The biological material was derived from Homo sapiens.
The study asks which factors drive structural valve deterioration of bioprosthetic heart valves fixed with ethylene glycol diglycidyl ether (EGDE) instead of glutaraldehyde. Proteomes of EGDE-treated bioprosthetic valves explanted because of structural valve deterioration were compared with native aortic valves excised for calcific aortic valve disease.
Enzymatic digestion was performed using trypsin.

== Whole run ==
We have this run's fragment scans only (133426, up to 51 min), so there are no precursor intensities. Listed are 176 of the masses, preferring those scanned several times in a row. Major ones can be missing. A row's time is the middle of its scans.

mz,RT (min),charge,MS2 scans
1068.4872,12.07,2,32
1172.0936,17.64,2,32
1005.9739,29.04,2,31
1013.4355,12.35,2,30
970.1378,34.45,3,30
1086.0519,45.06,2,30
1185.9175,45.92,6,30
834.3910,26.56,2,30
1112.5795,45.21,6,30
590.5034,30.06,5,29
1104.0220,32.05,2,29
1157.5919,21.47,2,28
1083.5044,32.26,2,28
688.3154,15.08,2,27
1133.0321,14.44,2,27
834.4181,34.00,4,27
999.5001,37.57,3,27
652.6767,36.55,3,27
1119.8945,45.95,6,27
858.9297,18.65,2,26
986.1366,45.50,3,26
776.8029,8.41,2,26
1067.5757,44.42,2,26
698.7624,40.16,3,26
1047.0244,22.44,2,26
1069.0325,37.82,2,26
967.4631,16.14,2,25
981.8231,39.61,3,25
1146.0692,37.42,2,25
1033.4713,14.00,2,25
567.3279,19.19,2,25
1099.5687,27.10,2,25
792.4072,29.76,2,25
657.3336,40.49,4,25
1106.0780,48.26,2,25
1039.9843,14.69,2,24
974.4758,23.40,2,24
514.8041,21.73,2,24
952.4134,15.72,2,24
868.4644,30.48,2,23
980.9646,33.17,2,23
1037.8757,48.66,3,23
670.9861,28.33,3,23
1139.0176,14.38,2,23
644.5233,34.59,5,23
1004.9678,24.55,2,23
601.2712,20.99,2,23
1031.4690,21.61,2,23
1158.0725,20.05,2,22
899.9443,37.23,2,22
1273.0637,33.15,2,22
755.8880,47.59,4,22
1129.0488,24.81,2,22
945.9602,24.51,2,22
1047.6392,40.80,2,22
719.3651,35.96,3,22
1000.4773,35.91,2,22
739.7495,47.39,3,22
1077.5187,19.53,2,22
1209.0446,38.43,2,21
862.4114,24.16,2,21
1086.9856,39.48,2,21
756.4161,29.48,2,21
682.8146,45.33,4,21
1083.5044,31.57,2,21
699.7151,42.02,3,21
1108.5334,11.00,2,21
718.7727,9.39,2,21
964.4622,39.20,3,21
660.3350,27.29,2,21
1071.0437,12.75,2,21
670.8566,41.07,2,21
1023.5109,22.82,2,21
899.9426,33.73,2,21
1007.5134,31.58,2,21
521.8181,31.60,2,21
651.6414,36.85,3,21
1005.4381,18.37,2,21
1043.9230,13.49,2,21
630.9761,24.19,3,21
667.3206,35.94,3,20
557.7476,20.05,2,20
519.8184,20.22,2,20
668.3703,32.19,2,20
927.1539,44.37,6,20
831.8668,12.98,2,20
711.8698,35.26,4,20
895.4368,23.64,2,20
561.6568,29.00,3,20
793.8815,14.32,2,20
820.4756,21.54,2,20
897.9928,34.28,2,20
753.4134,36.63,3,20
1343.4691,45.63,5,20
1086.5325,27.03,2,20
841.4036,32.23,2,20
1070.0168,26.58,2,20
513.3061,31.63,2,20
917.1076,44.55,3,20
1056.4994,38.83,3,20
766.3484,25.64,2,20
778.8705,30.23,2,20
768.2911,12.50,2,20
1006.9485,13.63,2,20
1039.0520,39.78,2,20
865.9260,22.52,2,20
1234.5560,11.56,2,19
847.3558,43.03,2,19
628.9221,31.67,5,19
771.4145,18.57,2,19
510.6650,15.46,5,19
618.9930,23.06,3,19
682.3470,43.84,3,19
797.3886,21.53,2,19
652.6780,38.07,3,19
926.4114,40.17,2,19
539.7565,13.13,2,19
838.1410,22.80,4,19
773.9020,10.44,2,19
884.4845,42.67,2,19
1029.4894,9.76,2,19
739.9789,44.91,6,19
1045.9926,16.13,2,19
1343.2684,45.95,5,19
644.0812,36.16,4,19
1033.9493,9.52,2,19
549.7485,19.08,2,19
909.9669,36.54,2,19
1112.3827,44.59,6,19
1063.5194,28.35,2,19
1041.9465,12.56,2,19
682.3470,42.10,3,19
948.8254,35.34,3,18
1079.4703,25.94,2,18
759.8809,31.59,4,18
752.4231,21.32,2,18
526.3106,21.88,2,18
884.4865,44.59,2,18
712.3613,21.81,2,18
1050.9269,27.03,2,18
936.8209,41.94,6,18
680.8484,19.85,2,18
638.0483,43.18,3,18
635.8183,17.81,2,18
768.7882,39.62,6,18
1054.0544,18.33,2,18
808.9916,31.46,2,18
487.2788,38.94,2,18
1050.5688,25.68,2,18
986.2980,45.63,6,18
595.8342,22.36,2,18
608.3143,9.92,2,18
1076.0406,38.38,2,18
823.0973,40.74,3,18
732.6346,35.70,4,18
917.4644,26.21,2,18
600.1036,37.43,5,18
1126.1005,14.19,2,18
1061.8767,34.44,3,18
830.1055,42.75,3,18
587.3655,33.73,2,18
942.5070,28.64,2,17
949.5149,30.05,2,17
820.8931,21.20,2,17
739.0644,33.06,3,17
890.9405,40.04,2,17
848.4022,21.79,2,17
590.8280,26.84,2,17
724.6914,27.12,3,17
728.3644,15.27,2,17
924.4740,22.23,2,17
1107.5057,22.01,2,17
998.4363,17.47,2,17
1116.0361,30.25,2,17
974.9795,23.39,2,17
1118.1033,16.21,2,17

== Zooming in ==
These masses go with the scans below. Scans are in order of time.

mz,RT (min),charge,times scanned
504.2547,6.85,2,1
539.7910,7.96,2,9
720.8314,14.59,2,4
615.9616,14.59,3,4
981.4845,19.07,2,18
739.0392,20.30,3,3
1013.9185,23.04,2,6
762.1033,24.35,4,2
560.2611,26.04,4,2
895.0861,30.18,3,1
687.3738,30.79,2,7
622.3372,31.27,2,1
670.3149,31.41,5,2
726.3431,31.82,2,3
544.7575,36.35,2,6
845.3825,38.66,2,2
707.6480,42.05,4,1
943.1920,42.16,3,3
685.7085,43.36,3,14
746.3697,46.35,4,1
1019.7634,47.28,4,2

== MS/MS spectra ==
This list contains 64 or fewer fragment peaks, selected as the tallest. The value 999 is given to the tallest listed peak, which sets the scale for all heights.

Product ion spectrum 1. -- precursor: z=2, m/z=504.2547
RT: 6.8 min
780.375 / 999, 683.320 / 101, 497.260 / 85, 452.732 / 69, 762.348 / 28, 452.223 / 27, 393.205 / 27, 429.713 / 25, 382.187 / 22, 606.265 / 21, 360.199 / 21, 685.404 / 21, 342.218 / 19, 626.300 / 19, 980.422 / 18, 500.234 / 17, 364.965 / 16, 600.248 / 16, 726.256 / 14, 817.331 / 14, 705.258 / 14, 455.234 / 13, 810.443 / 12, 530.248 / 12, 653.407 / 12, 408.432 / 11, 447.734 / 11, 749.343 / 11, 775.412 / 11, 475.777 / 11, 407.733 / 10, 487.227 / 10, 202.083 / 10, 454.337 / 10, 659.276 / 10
Putative IDs:
1. NLPGEHGQR | 0.99
Annotated peaks: 360.199 = y3, 497.260 = y4, 606.265 = int(PGEHGQ), 626.300 = y5, 683.320 = y6, 780.375 = y7

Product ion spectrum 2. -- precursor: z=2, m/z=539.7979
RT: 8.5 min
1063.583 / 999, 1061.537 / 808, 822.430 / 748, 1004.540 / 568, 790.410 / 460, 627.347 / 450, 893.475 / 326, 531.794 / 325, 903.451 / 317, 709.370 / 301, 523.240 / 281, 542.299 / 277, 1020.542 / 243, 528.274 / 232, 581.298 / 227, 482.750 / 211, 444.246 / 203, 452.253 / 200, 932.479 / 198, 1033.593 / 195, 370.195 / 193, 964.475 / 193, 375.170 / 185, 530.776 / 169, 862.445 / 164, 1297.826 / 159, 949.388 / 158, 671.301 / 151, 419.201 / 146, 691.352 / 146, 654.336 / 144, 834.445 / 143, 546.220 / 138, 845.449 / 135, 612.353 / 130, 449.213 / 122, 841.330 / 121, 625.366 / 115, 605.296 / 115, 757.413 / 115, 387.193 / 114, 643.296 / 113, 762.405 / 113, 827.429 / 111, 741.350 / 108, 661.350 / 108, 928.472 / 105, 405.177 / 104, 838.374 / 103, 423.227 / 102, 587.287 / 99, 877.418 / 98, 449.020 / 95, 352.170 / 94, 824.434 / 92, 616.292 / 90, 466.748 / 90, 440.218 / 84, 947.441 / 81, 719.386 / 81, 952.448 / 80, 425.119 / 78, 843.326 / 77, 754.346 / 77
Putative IDs:
1. K[Carbamidomethyl]ALQEYAAK | 0.75
2. [Carbamidomethyl]-KALQEYAAK | 0.10
Annotated peaks for the leading candidate: 387.193 = b6-NH3 2+, 452.253 = y4, 466.748 = b8 2+, 581.298 = y5, 627.347 = b5, 691.352 = y6-H2O, 790.410 = b6, 822.430 = y7, 893.475 = y8, 932.479 = b8

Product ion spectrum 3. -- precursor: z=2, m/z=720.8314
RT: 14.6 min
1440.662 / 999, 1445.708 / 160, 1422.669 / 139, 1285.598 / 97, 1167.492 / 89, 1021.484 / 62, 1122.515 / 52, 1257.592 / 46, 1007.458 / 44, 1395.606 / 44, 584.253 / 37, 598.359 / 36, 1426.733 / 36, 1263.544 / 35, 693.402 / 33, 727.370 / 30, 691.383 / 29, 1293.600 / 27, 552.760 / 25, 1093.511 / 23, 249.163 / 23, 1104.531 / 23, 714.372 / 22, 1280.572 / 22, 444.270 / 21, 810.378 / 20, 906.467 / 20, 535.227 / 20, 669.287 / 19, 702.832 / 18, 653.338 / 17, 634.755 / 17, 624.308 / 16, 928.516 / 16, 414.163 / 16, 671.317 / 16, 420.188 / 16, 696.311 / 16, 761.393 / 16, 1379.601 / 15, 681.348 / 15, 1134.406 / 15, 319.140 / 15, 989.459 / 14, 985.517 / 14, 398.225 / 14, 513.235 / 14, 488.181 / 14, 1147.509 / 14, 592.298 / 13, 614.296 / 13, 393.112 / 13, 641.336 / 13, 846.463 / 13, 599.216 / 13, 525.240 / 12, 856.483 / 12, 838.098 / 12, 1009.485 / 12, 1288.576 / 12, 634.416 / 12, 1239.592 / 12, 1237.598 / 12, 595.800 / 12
Putative IDs:
1. FFTREPQDTYH | 0.80
Annotated peaks: 319.140 = y2, 420.188 = y3, 535.227 = y4, 552.760 = b9-H2O 2+, 681.348 = b5, 906.467 = b7, 1021.484 = b8, 1104.531 = b9-H2O, 1122.515 = b9, 1285.598 = b10, 1293.600 = y10, 1440.662 = precursor

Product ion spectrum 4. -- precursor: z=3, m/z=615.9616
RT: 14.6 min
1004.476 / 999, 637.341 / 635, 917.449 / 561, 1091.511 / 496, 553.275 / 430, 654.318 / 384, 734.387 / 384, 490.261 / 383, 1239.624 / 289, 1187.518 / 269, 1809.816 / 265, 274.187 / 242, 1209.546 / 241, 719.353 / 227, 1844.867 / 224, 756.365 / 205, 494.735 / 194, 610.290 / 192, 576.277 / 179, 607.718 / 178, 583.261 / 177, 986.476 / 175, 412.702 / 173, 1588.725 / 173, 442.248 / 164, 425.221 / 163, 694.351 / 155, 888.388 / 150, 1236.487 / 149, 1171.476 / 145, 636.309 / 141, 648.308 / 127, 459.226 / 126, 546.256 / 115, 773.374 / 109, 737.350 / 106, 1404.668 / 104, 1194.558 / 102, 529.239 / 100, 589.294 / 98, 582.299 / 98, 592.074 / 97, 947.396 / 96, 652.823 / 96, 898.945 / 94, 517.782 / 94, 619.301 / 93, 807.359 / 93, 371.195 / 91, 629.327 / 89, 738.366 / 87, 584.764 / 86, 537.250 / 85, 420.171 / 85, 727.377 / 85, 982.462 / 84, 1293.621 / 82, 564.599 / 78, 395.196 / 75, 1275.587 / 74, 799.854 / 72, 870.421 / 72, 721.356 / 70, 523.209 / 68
Putative IDs:
1. HTSVQTTSSGS[Dehydrated]GPFTDVR | 0.65
Annotated peaks: 274.187 = y2, 412.702 = b8-H2O 2+, 425.221 = b4, 459.226 = y9 2+, 490.261 = y4, 537.250 = y11-H2O 2+, 546.256 = y11 2+, 553.275 = b5, 610.290 = precursor-NH3 3+, 636.309 = b6-H2O, 637.341 = y5, 654.318 = b6, 734.387 = y6, 737.350 = b7-H2O, 917.449 = y9, 986.476 = y10-H2O, 1004.476 = y10, 1091.511 = y11, 1209.546 = b13, 1275.587 = y13-H2O, 1293.621 = y13

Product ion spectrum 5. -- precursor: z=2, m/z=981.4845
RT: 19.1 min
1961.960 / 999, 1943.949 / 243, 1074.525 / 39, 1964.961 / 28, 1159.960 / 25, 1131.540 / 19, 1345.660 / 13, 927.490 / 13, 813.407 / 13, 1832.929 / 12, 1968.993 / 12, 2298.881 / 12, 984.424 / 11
Putative IDs:
1. EPQVYTLPPSREE[Carbamidomethyl]MTK | 0.10
2. EPQVYTLPPSRE[Carbamidomethyl]EMTK | 0.10
3. EPQVYTLPPSREEM[Carbamidomethyl]TK | 0.10
Annotated peaks for the leading candidate: 813.407 = b7-H2O, 1131.540 = y9, 1345.660 = y11, 1832.929 = y15, 1961.960 = precursor

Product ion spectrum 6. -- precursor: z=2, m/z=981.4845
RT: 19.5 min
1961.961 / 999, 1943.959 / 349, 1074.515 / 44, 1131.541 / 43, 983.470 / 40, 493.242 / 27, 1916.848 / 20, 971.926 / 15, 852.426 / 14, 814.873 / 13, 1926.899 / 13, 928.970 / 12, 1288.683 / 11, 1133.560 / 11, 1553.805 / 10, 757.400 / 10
Putative IDs:
1. [Carbamidomethyl]-EPQVYTLPPSREEMTK | 0.30
2. E[Carbamidomethyl]PQVYTLPPSREEMTK | 0.05
Annotated peaks for the leading candidate: 493.242 = b4-H2O, 1074.515 = y9, 1961.961 = precursor

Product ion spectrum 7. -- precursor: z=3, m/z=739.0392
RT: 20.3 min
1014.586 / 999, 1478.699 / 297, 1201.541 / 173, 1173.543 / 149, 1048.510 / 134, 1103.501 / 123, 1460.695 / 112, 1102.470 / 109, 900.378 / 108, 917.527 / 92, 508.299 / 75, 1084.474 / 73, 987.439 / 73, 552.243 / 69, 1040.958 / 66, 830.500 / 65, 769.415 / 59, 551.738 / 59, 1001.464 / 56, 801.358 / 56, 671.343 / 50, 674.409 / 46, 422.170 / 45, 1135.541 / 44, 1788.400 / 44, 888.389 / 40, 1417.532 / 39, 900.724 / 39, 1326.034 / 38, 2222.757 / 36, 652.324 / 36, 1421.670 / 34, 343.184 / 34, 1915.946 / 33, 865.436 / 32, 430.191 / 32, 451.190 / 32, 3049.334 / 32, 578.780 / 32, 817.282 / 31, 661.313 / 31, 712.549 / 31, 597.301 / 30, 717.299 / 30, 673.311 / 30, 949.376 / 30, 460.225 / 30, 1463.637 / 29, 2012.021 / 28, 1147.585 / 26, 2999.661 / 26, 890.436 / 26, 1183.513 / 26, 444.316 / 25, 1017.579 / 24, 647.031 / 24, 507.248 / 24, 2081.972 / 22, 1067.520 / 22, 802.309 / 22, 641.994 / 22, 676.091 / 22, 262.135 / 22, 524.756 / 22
Putative IDs:
1. TTVASHTSDSDVPSGVTEVVVK | 0.90
Annotated peaks: 444.316 = y4, 551.738 = b11 2+, 552.243 = b11 2+ 13C, 597.301 = b6, 674.409 = y6, 830.500 = y8, 917.527 = y9, 987.439 = b10, 1014.586 = y10, 1102.470 = b11, 1173.543 = a12, 1201.541 = b12

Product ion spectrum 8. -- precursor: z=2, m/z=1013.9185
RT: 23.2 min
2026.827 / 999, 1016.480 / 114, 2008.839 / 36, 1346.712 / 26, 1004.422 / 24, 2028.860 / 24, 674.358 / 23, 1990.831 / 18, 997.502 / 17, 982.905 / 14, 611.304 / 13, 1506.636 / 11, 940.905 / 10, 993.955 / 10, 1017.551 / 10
Putative IDs:
1. MPYEC[Carbamidomethyl]GPSLDVC[Carbamidomethyl]AQDER | 0.60
Annotated peaks: 1506.636 = y13, 2026.827 = precursor

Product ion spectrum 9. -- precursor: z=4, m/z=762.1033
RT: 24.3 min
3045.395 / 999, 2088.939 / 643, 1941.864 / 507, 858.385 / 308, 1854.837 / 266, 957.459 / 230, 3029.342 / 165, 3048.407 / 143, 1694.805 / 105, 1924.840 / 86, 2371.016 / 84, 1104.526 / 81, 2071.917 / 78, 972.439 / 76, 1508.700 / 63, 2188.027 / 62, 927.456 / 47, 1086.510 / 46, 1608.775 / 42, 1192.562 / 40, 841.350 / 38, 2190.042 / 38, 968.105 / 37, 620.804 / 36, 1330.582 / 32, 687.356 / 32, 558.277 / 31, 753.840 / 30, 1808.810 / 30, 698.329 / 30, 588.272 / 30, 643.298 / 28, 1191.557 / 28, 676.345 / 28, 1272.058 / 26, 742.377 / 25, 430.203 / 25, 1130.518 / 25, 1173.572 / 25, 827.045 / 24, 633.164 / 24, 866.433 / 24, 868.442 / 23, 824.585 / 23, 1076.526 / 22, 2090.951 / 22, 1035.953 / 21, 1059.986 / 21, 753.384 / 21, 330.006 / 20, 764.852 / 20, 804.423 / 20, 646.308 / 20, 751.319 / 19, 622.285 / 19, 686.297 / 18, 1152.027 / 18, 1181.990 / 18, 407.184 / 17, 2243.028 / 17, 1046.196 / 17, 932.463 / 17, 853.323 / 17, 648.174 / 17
Putative IDs:
1. SRWQEGNVFSC[Carbamidomethyl]SVMHEALHNHYTQK | 0.90
Annotated peaks: 558.277 = b4, 620.804 = y10 2+, 676.345 = y5, 841.350 = b7-NH3, 858.385 = b7, 927.456 = y7, 957.459 = b8, 1035.953 = y17-H2O 2+, 1059.986 = b18 2+, 1076.526 = a9, 1086.510 = b9-H2O, 1104.526 = b9, 1191.557 = b10, 1192.562 = b10 13C, 1508.700 = y12, 1694.805 = y14, 1854.837 = y15, 1924.840 = y16-NH3, 1941.864 = y16, 2071.917 = y17-NH3, 2088.939 = y17, 2188.027 = y18, 3045.395 = precursor

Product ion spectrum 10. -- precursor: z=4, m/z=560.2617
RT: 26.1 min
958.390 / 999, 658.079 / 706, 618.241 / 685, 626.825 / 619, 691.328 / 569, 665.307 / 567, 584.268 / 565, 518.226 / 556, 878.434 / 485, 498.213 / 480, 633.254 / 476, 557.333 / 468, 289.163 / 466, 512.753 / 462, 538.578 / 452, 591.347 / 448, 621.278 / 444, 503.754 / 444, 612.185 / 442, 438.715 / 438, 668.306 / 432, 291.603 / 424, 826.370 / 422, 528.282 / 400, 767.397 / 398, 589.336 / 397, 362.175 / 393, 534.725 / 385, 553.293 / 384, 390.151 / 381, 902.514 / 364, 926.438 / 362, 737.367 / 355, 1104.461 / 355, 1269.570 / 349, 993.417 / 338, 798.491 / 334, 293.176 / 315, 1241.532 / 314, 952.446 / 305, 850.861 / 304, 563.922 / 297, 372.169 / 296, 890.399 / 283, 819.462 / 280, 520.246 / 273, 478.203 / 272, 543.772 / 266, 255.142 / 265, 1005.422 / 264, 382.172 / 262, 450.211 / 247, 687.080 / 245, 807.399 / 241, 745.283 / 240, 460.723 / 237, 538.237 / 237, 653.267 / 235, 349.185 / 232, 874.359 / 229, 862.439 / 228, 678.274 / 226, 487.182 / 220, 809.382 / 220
Putative IDs:
1. EIINVGHSFHVNFE[Dehydrated]DNDNR | 0.30
Annotated peaks: 289.163 = y2, 518.226 = y4, 538.237 = y13 3+, 621.278 = y10 2+, 633.254 = y5, 1005.422 = y8, 1104.461 = y9, 1241.532 = y10

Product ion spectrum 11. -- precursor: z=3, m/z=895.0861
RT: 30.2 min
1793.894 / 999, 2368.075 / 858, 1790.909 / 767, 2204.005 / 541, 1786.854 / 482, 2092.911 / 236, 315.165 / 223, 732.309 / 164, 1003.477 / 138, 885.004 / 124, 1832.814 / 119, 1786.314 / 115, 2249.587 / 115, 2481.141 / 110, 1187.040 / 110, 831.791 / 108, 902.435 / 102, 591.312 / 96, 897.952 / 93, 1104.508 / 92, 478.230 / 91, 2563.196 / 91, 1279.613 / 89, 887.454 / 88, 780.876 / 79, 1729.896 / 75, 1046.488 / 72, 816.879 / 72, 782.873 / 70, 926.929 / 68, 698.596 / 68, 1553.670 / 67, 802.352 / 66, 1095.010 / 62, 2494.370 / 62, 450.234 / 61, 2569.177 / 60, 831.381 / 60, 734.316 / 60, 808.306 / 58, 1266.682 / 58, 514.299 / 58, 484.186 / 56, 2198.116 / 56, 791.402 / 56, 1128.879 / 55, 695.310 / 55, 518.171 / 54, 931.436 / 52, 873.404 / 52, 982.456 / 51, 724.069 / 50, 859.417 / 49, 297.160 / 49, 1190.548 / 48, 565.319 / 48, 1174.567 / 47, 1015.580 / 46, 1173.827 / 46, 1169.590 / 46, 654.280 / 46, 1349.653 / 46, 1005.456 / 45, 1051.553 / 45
Putative IDs: unidentified

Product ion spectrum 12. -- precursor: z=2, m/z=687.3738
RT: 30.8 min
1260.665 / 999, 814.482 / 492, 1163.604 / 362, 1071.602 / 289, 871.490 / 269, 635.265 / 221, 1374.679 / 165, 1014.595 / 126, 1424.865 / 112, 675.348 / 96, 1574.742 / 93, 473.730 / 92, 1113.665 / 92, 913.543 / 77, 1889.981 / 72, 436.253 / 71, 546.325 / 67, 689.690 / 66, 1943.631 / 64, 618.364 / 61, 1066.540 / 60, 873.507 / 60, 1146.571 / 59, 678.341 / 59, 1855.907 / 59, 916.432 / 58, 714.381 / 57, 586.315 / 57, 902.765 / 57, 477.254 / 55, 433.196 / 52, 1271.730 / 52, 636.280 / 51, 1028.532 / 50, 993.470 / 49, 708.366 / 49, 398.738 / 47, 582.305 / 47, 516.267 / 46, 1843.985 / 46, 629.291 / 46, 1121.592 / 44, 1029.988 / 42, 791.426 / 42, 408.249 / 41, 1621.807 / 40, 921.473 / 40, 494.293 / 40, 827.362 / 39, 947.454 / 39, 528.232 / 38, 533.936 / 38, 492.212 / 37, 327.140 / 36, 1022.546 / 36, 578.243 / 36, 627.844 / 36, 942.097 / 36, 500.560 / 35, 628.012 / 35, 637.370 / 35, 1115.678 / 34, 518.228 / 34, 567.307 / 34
Putative IDs:
1. IPPGAFSELSSLR | 0.90
Annotated peaks: 436.253 = b5, 582.305 = y11 2+, 791.426 = y7, 921.473 = y8-NH3, 1066.540 = y10, 1146.571 = y11-NH3, 1163.604 = y11, 1260.665 = y12

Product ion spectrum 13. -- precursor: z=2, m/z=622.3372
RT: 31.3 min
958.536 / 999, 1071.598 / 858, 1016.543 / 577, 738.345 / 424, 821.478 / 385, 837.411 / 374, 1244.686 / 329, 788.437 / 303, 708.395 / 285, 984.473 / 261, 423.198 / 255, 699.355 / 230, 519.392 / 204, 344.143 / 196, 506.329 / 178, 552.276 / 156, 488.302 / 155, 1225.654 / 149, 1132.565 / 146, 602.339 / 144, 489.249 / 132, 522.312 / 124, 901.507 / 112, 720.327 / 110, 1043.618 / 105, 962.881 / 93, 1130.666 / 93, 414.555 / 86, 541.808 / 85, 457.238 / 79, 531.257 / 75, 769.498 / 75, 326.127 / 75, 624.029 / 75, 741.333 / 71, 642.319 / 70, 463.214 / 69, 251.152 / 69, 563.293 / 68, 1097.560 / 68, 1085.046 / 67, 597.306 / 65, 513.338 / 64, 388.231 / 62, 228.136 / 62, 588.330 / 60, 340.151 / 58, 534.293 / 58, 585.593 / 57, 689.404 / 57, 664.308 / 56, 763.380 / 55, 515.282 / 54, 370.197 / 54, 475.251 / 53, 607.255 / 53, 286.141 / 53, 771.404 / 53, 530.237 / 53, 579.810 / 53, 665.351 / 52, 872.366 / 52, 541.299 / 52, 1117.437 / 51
Putative IDs:
1. [Carbamidomethyl]-DLHLSDVFLK | 0.50
2. D[Carbamidomethyl]LHLSDVFLK | 0.20
Annotated peaks for the leading candidate: 286.141 = b2, 423.198 = b3, 506.329 = y4, 708.395 = y6, 720.327 = b6-H2O, 738.345 = b6, 821.478 = y7, 837.411 = b7, 958.536 = y8, 984.473 = b8, 1097.560 = b9

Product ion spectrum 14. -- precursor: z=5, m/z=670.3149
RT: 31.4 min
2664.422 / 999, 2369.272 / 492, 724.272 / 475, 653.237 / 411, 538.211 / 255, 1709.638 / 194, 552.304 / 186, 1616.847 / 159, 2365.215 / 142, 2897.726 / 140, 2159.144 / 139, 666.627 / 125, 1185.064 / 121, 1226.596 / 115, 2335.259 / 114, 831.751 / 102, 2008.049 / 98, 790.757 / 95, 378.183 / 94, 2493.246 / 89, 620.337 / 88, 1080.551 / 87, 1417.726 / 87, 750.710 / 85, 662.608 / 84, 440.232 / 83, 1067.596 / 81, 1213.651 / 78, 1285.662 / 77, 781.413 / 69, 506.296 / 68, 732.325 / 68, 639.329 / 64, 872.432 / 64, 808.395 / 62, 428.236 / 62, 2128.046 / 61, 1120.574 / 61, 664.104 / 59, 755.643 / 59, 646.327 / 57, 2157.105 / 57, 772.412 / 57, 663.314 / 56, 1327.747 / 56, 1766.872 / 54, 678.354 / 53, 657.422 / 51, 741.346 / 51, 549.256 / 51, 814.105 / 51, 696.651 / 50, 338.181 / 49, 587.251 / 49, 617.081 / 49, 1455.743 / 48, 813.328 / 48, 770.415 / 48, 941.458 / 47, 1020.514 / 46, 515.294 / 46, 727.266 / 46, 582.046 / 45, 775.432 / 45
Putative IDs:
1. SLHTLFGDKLC[Carbamidomethyl]TVATLRETYGEMADC[Carbamidomethyl]C[Carbamidomethyl]AK | 0.90
Annotated peaks: 338.181 = b3, 378.183 = y3, 538.211 = y4, 552.304 = b5, 653.237 = y5, 724.272 = y6, 772.412 = b14 2+, 831.751 = b22 3+, 1455.743 = b13-NH3, 2493.246 = b22

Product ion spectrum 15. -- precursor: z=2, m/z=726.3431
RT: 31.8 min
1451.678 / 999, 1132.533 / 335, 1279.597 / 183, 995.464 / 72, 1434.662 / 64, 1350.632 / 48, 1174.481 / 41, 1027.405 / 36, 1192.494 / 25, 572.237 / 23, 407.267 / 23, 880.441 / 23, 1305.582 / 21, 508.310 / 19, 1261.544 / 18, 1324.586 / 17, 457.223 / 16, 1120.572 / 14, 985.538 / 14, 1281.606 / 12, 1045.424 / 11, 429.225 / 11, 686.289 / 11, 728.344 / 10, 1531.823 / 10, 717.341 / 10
Putative IDs:
1. TAFHDNEETFLK | 0.99
Annotated peaks: 407.267 = y3, 429.225 = a4, 457.223 = b4, 508.310 = y4, 572.237 = b5, 686.289 = b6, 717.341 = precursor-H2O 2+, 880.441 = y7, 995.464 = y8, 1027.405 = b9-H2O, 1045.424 = b9, 1132.533 = y9, 1174.481 = b10-H2O, 1192.494 = b10, 1279.597 = y10, 1305.582 = b11, 1350.632 = y11, 1451.678 = precursor

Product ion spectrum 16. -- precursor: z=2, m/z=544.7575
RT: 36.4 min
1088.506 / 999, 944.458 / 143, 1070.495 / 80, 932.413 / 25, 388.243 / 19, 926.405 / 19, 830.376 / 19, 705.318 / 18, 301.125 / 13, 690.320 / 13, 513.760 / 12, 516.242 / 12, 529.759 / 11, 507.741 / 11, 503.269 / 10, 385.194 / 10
Putative IDs:
1. GSPAASDDGRR | 0.99
Annotated peaks: 388.243 = y3, 503.269 = y4, 507.741 = y10-NH3 2+, 516.242 = y10 2+, 705.318 = y6, 830.376 = y8-NH3, 944.458 = y9, 1088.506 = precursor

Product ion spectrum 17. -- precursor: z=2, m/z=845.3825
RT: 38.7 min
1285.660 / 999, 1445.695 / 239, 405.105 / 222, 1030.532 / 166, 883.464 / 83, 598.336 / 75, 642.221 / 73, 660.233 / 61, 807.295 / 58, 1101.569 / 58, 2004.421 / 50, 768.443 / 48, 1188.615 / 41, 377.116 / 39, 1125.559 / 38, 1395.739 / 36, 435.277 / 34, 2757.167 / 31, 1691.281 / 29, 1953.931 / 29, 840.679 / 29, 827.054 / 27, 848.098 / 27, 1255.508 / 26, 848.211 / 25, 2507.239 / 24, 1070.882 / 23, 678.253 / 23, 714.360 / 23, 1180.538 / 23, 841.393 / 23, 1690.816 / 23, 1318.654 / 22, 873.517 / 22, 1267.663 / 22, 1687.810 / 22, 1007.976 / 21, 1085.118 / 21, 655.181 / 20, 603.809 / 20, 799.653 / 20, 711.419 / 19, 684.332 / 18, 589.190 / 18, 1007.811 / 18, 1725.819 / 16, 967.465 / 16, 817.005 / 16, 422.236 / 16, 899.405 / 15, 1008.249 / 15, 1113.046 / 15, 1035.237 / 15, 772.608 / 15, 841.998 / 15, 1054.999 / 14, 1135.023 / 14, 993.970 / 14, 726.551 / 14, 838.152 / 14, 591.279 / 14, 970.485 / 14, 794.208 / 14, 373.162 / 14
Putative IDs:
1. DEC[Carbamidomethyl]PSAFDGLYFLR | 0.99
Annotated peaks: 377.116 = a3, 405.105 = b3, 435.277 = y3, 589.190 = b5, 598.336 = y4, 642.221 = b6-H2O, 660.233 = b6, 711.419 = y5, 768.443 = y6, 807.295 = b7, 883.464 = y7, 1030.532 = y8, 1101.569 = y9, 1188.615 = y10, 1255.508 = b11, 1267.663 = y11-H2O, 1285.660 = y11, 1445.695 = y12

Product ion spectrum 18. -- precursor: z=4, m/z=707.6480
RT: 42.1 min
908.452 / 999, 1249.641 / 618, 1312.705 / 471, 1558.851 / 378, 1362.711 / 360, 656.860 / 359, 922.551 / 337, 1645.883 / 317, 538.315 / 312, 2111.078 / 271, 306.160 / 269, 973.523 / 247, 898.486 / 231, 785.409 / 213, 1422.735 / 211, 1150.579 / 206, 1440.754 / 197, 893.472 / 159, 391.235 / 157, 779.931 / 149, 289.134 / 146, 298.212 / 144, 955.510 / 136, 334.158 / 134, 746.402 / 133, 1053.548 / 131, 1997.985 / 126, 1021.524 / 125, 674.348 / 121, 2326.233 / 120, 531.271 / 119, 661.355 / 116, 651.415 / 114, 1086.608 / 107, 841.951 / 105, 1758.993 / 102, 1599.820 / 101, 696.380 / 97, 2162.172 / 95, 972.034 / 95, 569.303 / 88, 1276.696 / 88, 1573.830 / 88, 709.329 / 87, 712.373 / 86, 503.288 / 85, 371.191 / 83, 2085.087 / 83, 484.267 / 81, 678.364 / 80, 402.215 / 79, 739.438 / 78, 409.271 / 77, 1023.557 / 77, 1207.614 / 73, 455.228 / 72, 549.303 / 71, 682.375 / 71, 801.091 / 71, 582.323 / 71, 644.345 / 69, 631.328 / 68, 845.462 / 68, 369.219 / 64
Putative IDs:
1. IIALGPTGAQFLSPVIVEIPHFASHGR | 0.90
Annotated peaks: 298.212 = b3, 455.228 = int(PTGAQ), 549.303 = y15 3+, 674.348 = y6, 779.931 = y14 2+, 908.452 = y8, 922.551 = b10, 1021.524 = y9, 1150.579 = y10, 1249.641 = y11, 1362.711 = y12, 1558.851 = y14, 1645.883 = y15, 1758.993 = y16, 2162.172 = y20

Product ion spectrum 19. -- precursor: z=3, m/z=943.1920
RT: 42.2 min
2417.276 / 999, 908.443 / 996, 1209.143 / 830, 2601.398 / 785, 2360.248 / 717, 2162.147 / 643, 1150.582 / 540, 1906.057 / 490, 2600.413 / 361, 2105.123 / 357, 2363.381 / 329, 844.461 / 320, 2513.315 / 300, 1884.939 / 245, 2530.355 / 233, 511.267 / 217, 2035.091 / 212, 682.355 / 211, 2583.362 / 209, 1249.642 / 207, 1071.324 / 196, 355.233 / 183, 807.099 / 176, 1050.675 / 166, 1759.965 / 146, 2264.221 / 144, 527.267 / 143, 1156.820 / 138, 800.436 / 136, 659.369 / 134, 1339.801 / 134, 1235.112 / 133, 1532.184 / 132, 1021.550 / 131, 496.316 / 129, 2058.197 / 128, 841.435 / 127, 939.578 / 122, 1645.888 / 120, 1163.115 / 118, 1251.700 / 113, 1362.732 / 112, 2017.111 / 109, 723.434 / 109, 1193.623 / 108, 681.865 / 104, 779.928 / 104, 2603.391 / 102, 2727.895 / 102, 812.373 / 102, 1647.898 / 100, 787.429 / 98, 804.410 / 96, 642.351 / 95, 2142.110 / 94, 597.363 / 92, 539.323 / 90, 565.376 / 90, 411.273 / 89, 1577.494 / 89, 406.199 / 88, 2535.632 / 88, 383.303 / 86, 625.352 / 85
Same neutral mass as scan 18, in a different charge state and at about the same time. Recurring here: scan 18's y8, y10, y11, y12, y14 2+, y15 and y20.
Putative IDs:
1. IIALGPTGAQFLSPVIVEIPHFASHGR | 0.99
Annotated peaks: 355.233 = int(IALG), 406.199 = y7 2+, 511.267 = y9 2+, 527.267 = y5, 565.376 = b6, 681.865 = y12 2+, 723.434 = b8, 779.928 = y14 2+, 908.443 = y8, 1021.550 = y9, 1150.582 = y10, 1209.143 = y23 2+, 1249.642 = y11, 1251.700 = b13-H2O, 1362.732 = y12, 1645.888 = y15, 1906.057 = y17, 2105.123 = y19, 2162.147 = y20, 2360.248 = y22, 2417.276 = y23, 2513.315 = y24-NH3, 2530.355 = y24, 2583.362 = y25-H2O, 2601.398 = y25

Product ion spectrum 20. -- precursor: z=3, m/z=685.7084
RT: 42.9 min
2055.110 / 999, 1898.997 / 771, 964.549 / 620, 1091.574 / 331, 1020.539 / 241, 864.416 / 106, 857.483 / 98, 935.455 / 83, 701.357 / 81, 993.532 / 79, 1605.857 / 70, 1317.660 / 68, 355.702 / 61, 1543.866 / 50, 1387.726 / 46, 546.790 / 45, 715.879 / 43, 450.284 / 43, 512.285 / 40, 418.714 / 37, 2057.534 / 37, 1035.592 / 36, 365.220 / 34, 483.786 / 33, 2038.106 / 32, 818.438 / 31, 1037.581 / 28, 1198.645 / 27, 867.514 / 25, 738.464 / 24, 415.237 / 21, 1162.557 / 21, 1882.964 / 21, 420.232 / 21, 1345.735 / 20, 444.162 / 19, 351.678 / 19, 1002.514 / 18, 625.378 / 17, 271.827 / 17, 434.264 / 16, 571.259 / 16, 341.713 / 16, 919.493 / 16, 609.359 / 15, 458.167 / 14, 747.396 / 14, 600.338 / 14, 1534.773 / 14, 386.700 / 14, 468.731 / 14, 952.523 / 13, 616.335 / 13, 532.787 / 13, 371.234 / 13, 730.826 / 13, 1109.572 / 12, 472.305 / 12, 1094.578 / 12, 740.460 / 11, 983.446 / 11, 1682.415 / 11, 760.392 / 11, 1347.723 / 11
Putative IDs:
1. RHPYFYAPELLFFAKR | 0.85
Annotated peaks: 571.259 = int(PYFY), 600.338 = int(PELLF), 701.357 = b5, 864.416 = b6, 935.455 = b7, 1387.726 = b11, 1534.773 = b12, 1898.997 = y15, 2055.110 = precursor

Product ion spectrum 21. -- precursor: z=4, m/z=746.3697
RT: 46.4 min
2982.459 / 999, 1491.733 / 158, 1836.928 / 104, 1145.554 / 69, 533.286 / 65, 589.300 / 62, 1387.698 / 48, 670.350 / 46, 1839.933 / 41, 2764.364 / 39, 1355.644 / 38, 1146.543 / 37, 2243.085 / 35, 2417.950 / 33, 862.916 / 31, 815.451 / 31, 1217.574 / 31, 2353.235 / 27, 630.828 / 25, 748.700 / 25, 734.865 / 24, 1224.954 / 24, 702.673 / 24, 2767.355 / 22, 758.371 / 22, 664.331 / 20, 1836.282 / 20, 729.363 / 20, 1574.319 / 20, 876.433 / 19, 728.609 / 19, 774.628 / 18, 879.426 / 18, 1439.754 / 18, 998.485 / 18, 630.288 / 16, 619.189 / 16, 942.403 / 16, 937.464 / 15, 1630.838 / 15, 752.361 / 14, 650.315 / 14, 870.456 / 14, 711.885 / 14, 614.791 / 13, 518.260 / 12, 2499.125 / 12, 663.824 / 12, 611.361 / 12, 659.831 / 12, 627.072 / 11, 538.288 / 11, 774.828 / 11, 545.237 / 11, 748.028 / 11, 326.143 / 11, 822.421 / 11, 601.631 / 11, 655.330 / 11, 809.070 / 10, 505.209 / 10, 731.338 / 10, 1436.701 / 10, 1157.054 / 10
Putative IDs:
1. AFEDELRGLDAHLEQIFQEAHGMVAR | 0.90
Annotated peaks: 518.260 = int(EQIF), 533.286 = y5, 589.300 = y15 3+, 670.350 = y6, 728.609 = y25 4+, 748.028 = b19 3+, 758.371 = y13 2+, 862.916 = b15 2+, 998.485 = y9, 1145.554 = y10, 1146.543 = b10, 1157.054 = b20 2+, 1217.574 = b11, 1491.733 = precursor 2+, 1836.928 = y16, 2764.364 = y24, 2982.459 = precursor

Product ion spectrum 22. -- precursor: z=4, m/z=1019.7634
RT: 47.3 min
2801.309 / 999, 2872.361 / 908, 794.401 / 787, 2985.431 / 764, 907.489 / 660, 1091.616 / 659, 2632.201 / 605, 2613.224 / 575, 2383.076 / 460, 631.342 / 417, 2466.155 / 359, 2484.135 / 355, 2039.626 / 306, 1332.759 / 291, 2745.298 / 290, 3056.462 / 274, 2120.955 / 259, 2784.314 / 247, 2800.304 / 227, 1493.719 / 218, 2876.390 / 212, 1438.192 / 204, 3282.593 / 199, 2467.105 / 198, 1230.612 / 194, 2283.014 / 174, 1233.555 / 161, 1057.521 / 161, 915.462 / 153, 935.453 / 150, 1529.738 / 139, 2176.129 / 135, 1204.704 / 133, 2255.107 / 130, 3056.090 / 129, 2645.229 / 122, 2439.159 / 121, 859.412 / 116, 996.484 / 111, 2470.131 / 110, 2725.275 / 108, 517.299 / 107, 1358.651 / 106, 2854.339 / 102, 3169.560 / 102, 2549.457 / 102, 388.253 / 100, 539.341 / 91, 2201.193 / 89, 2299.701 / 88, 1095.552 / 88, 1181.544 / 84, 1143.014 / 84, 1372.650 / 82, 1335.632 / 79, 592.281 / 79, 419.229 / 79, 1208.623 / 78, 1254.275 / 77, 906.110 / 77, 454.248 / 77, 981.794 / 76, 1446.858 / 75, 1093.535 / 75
Putative IDs:
1. LM[Oxidation]EDLDRNKDQEVNFQEYVTFLGALALIYNE[Carbamidomethyl]ALK | 0.20
2. LM[Oxidation]EDLDRNKDQEVNFQEYVTFLGALALIYNEALK[Carbamidomethyl] | 0.15
Annotated peaks for the leading candidate: 419.229 = int(TFLG), 454.248 = y7 2+, 517.299 = y4, 631.342 = y5, 794.401 = y6, 907.489 = y7, 1091.616 = y9, 1204.704 = y10, 1233.555 = b20-H2O 2+, 1332.759 = y12, 1372.650 = b22 2+, 2120.955 = b17, 2383.076 = b19, 2467.105 = b20-NH3, 2484.135 = b20, 2613.224 = b21-H2O, 2784.314 = b23-NH3, 2801.309 = b23, 2854.339 = b24-H2O, 2872.361 = b24, 2985.431 = b25, 3056.462 = b26, 3169.560 = b27

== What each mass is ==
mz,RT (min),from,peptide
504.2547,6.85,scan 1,NLPGEHGQR
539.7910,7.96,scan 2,K[Carbamidomethyl]ALQEYAAK (site uncertain)
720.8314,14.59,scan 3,FFTREPQDTYH (uncertain)
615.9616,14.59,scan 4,HTSVQTTSSGS[Dehydrated]GPFTDVR (uncertain)
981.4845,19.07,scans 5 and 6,[Carbamidomethyl]-EPQVYTLPPSREEMTK (only a guess)
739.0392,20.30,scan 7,TTVASHTSDSDVPSGVTEVVVK
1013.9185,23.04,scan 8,MPYEC[Carbamidomethyl]GPSLDVC[Carbamidomethyl]AQDER (uncertain)
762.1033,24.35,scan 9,SRWQEGNVFSC[Carbamidomethyl]SVMHEALHNHYTQK
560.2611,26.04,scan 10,EIINVGHSFHVNFE[Dehydrated]DNDNR (only a guess)
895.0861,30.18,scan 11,unlabelled
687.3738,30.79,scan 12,IPPGAFSELSSLR
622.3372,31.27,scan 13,[Carbamidomethyl]-DLHLSDVFLK (uncertain)
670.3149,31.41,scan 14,SLHTLFGDKLC[Carbamidomethyl]TVATLRETYGEMADC[Carbamidomethyl]C[Carbamidomethyl]AK
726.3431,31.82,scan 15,TAFHDNEETFLK
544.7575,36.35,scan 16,GSPAASDDGRR
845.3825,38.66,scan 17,DEC[Carbamidomethyl]PSAFDGLYFLR
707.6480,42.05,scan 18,IIALGPTGAQFLSPVIVEIPHFASHGR
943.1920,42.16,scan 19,IIALGPTGAQFLSPVIVEIPHFASHGR
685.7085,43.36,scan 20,RHPYFYAPELLFFAKR
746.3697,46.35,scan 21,AFEDELRGLDAHLEQIFQEAHGMVAR
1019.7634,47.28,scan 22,LM[Oxidation]EDLDRNKDQEVNFQEYVTFLGALALIYNE[Carbamidomethyl]ALK (only a guess)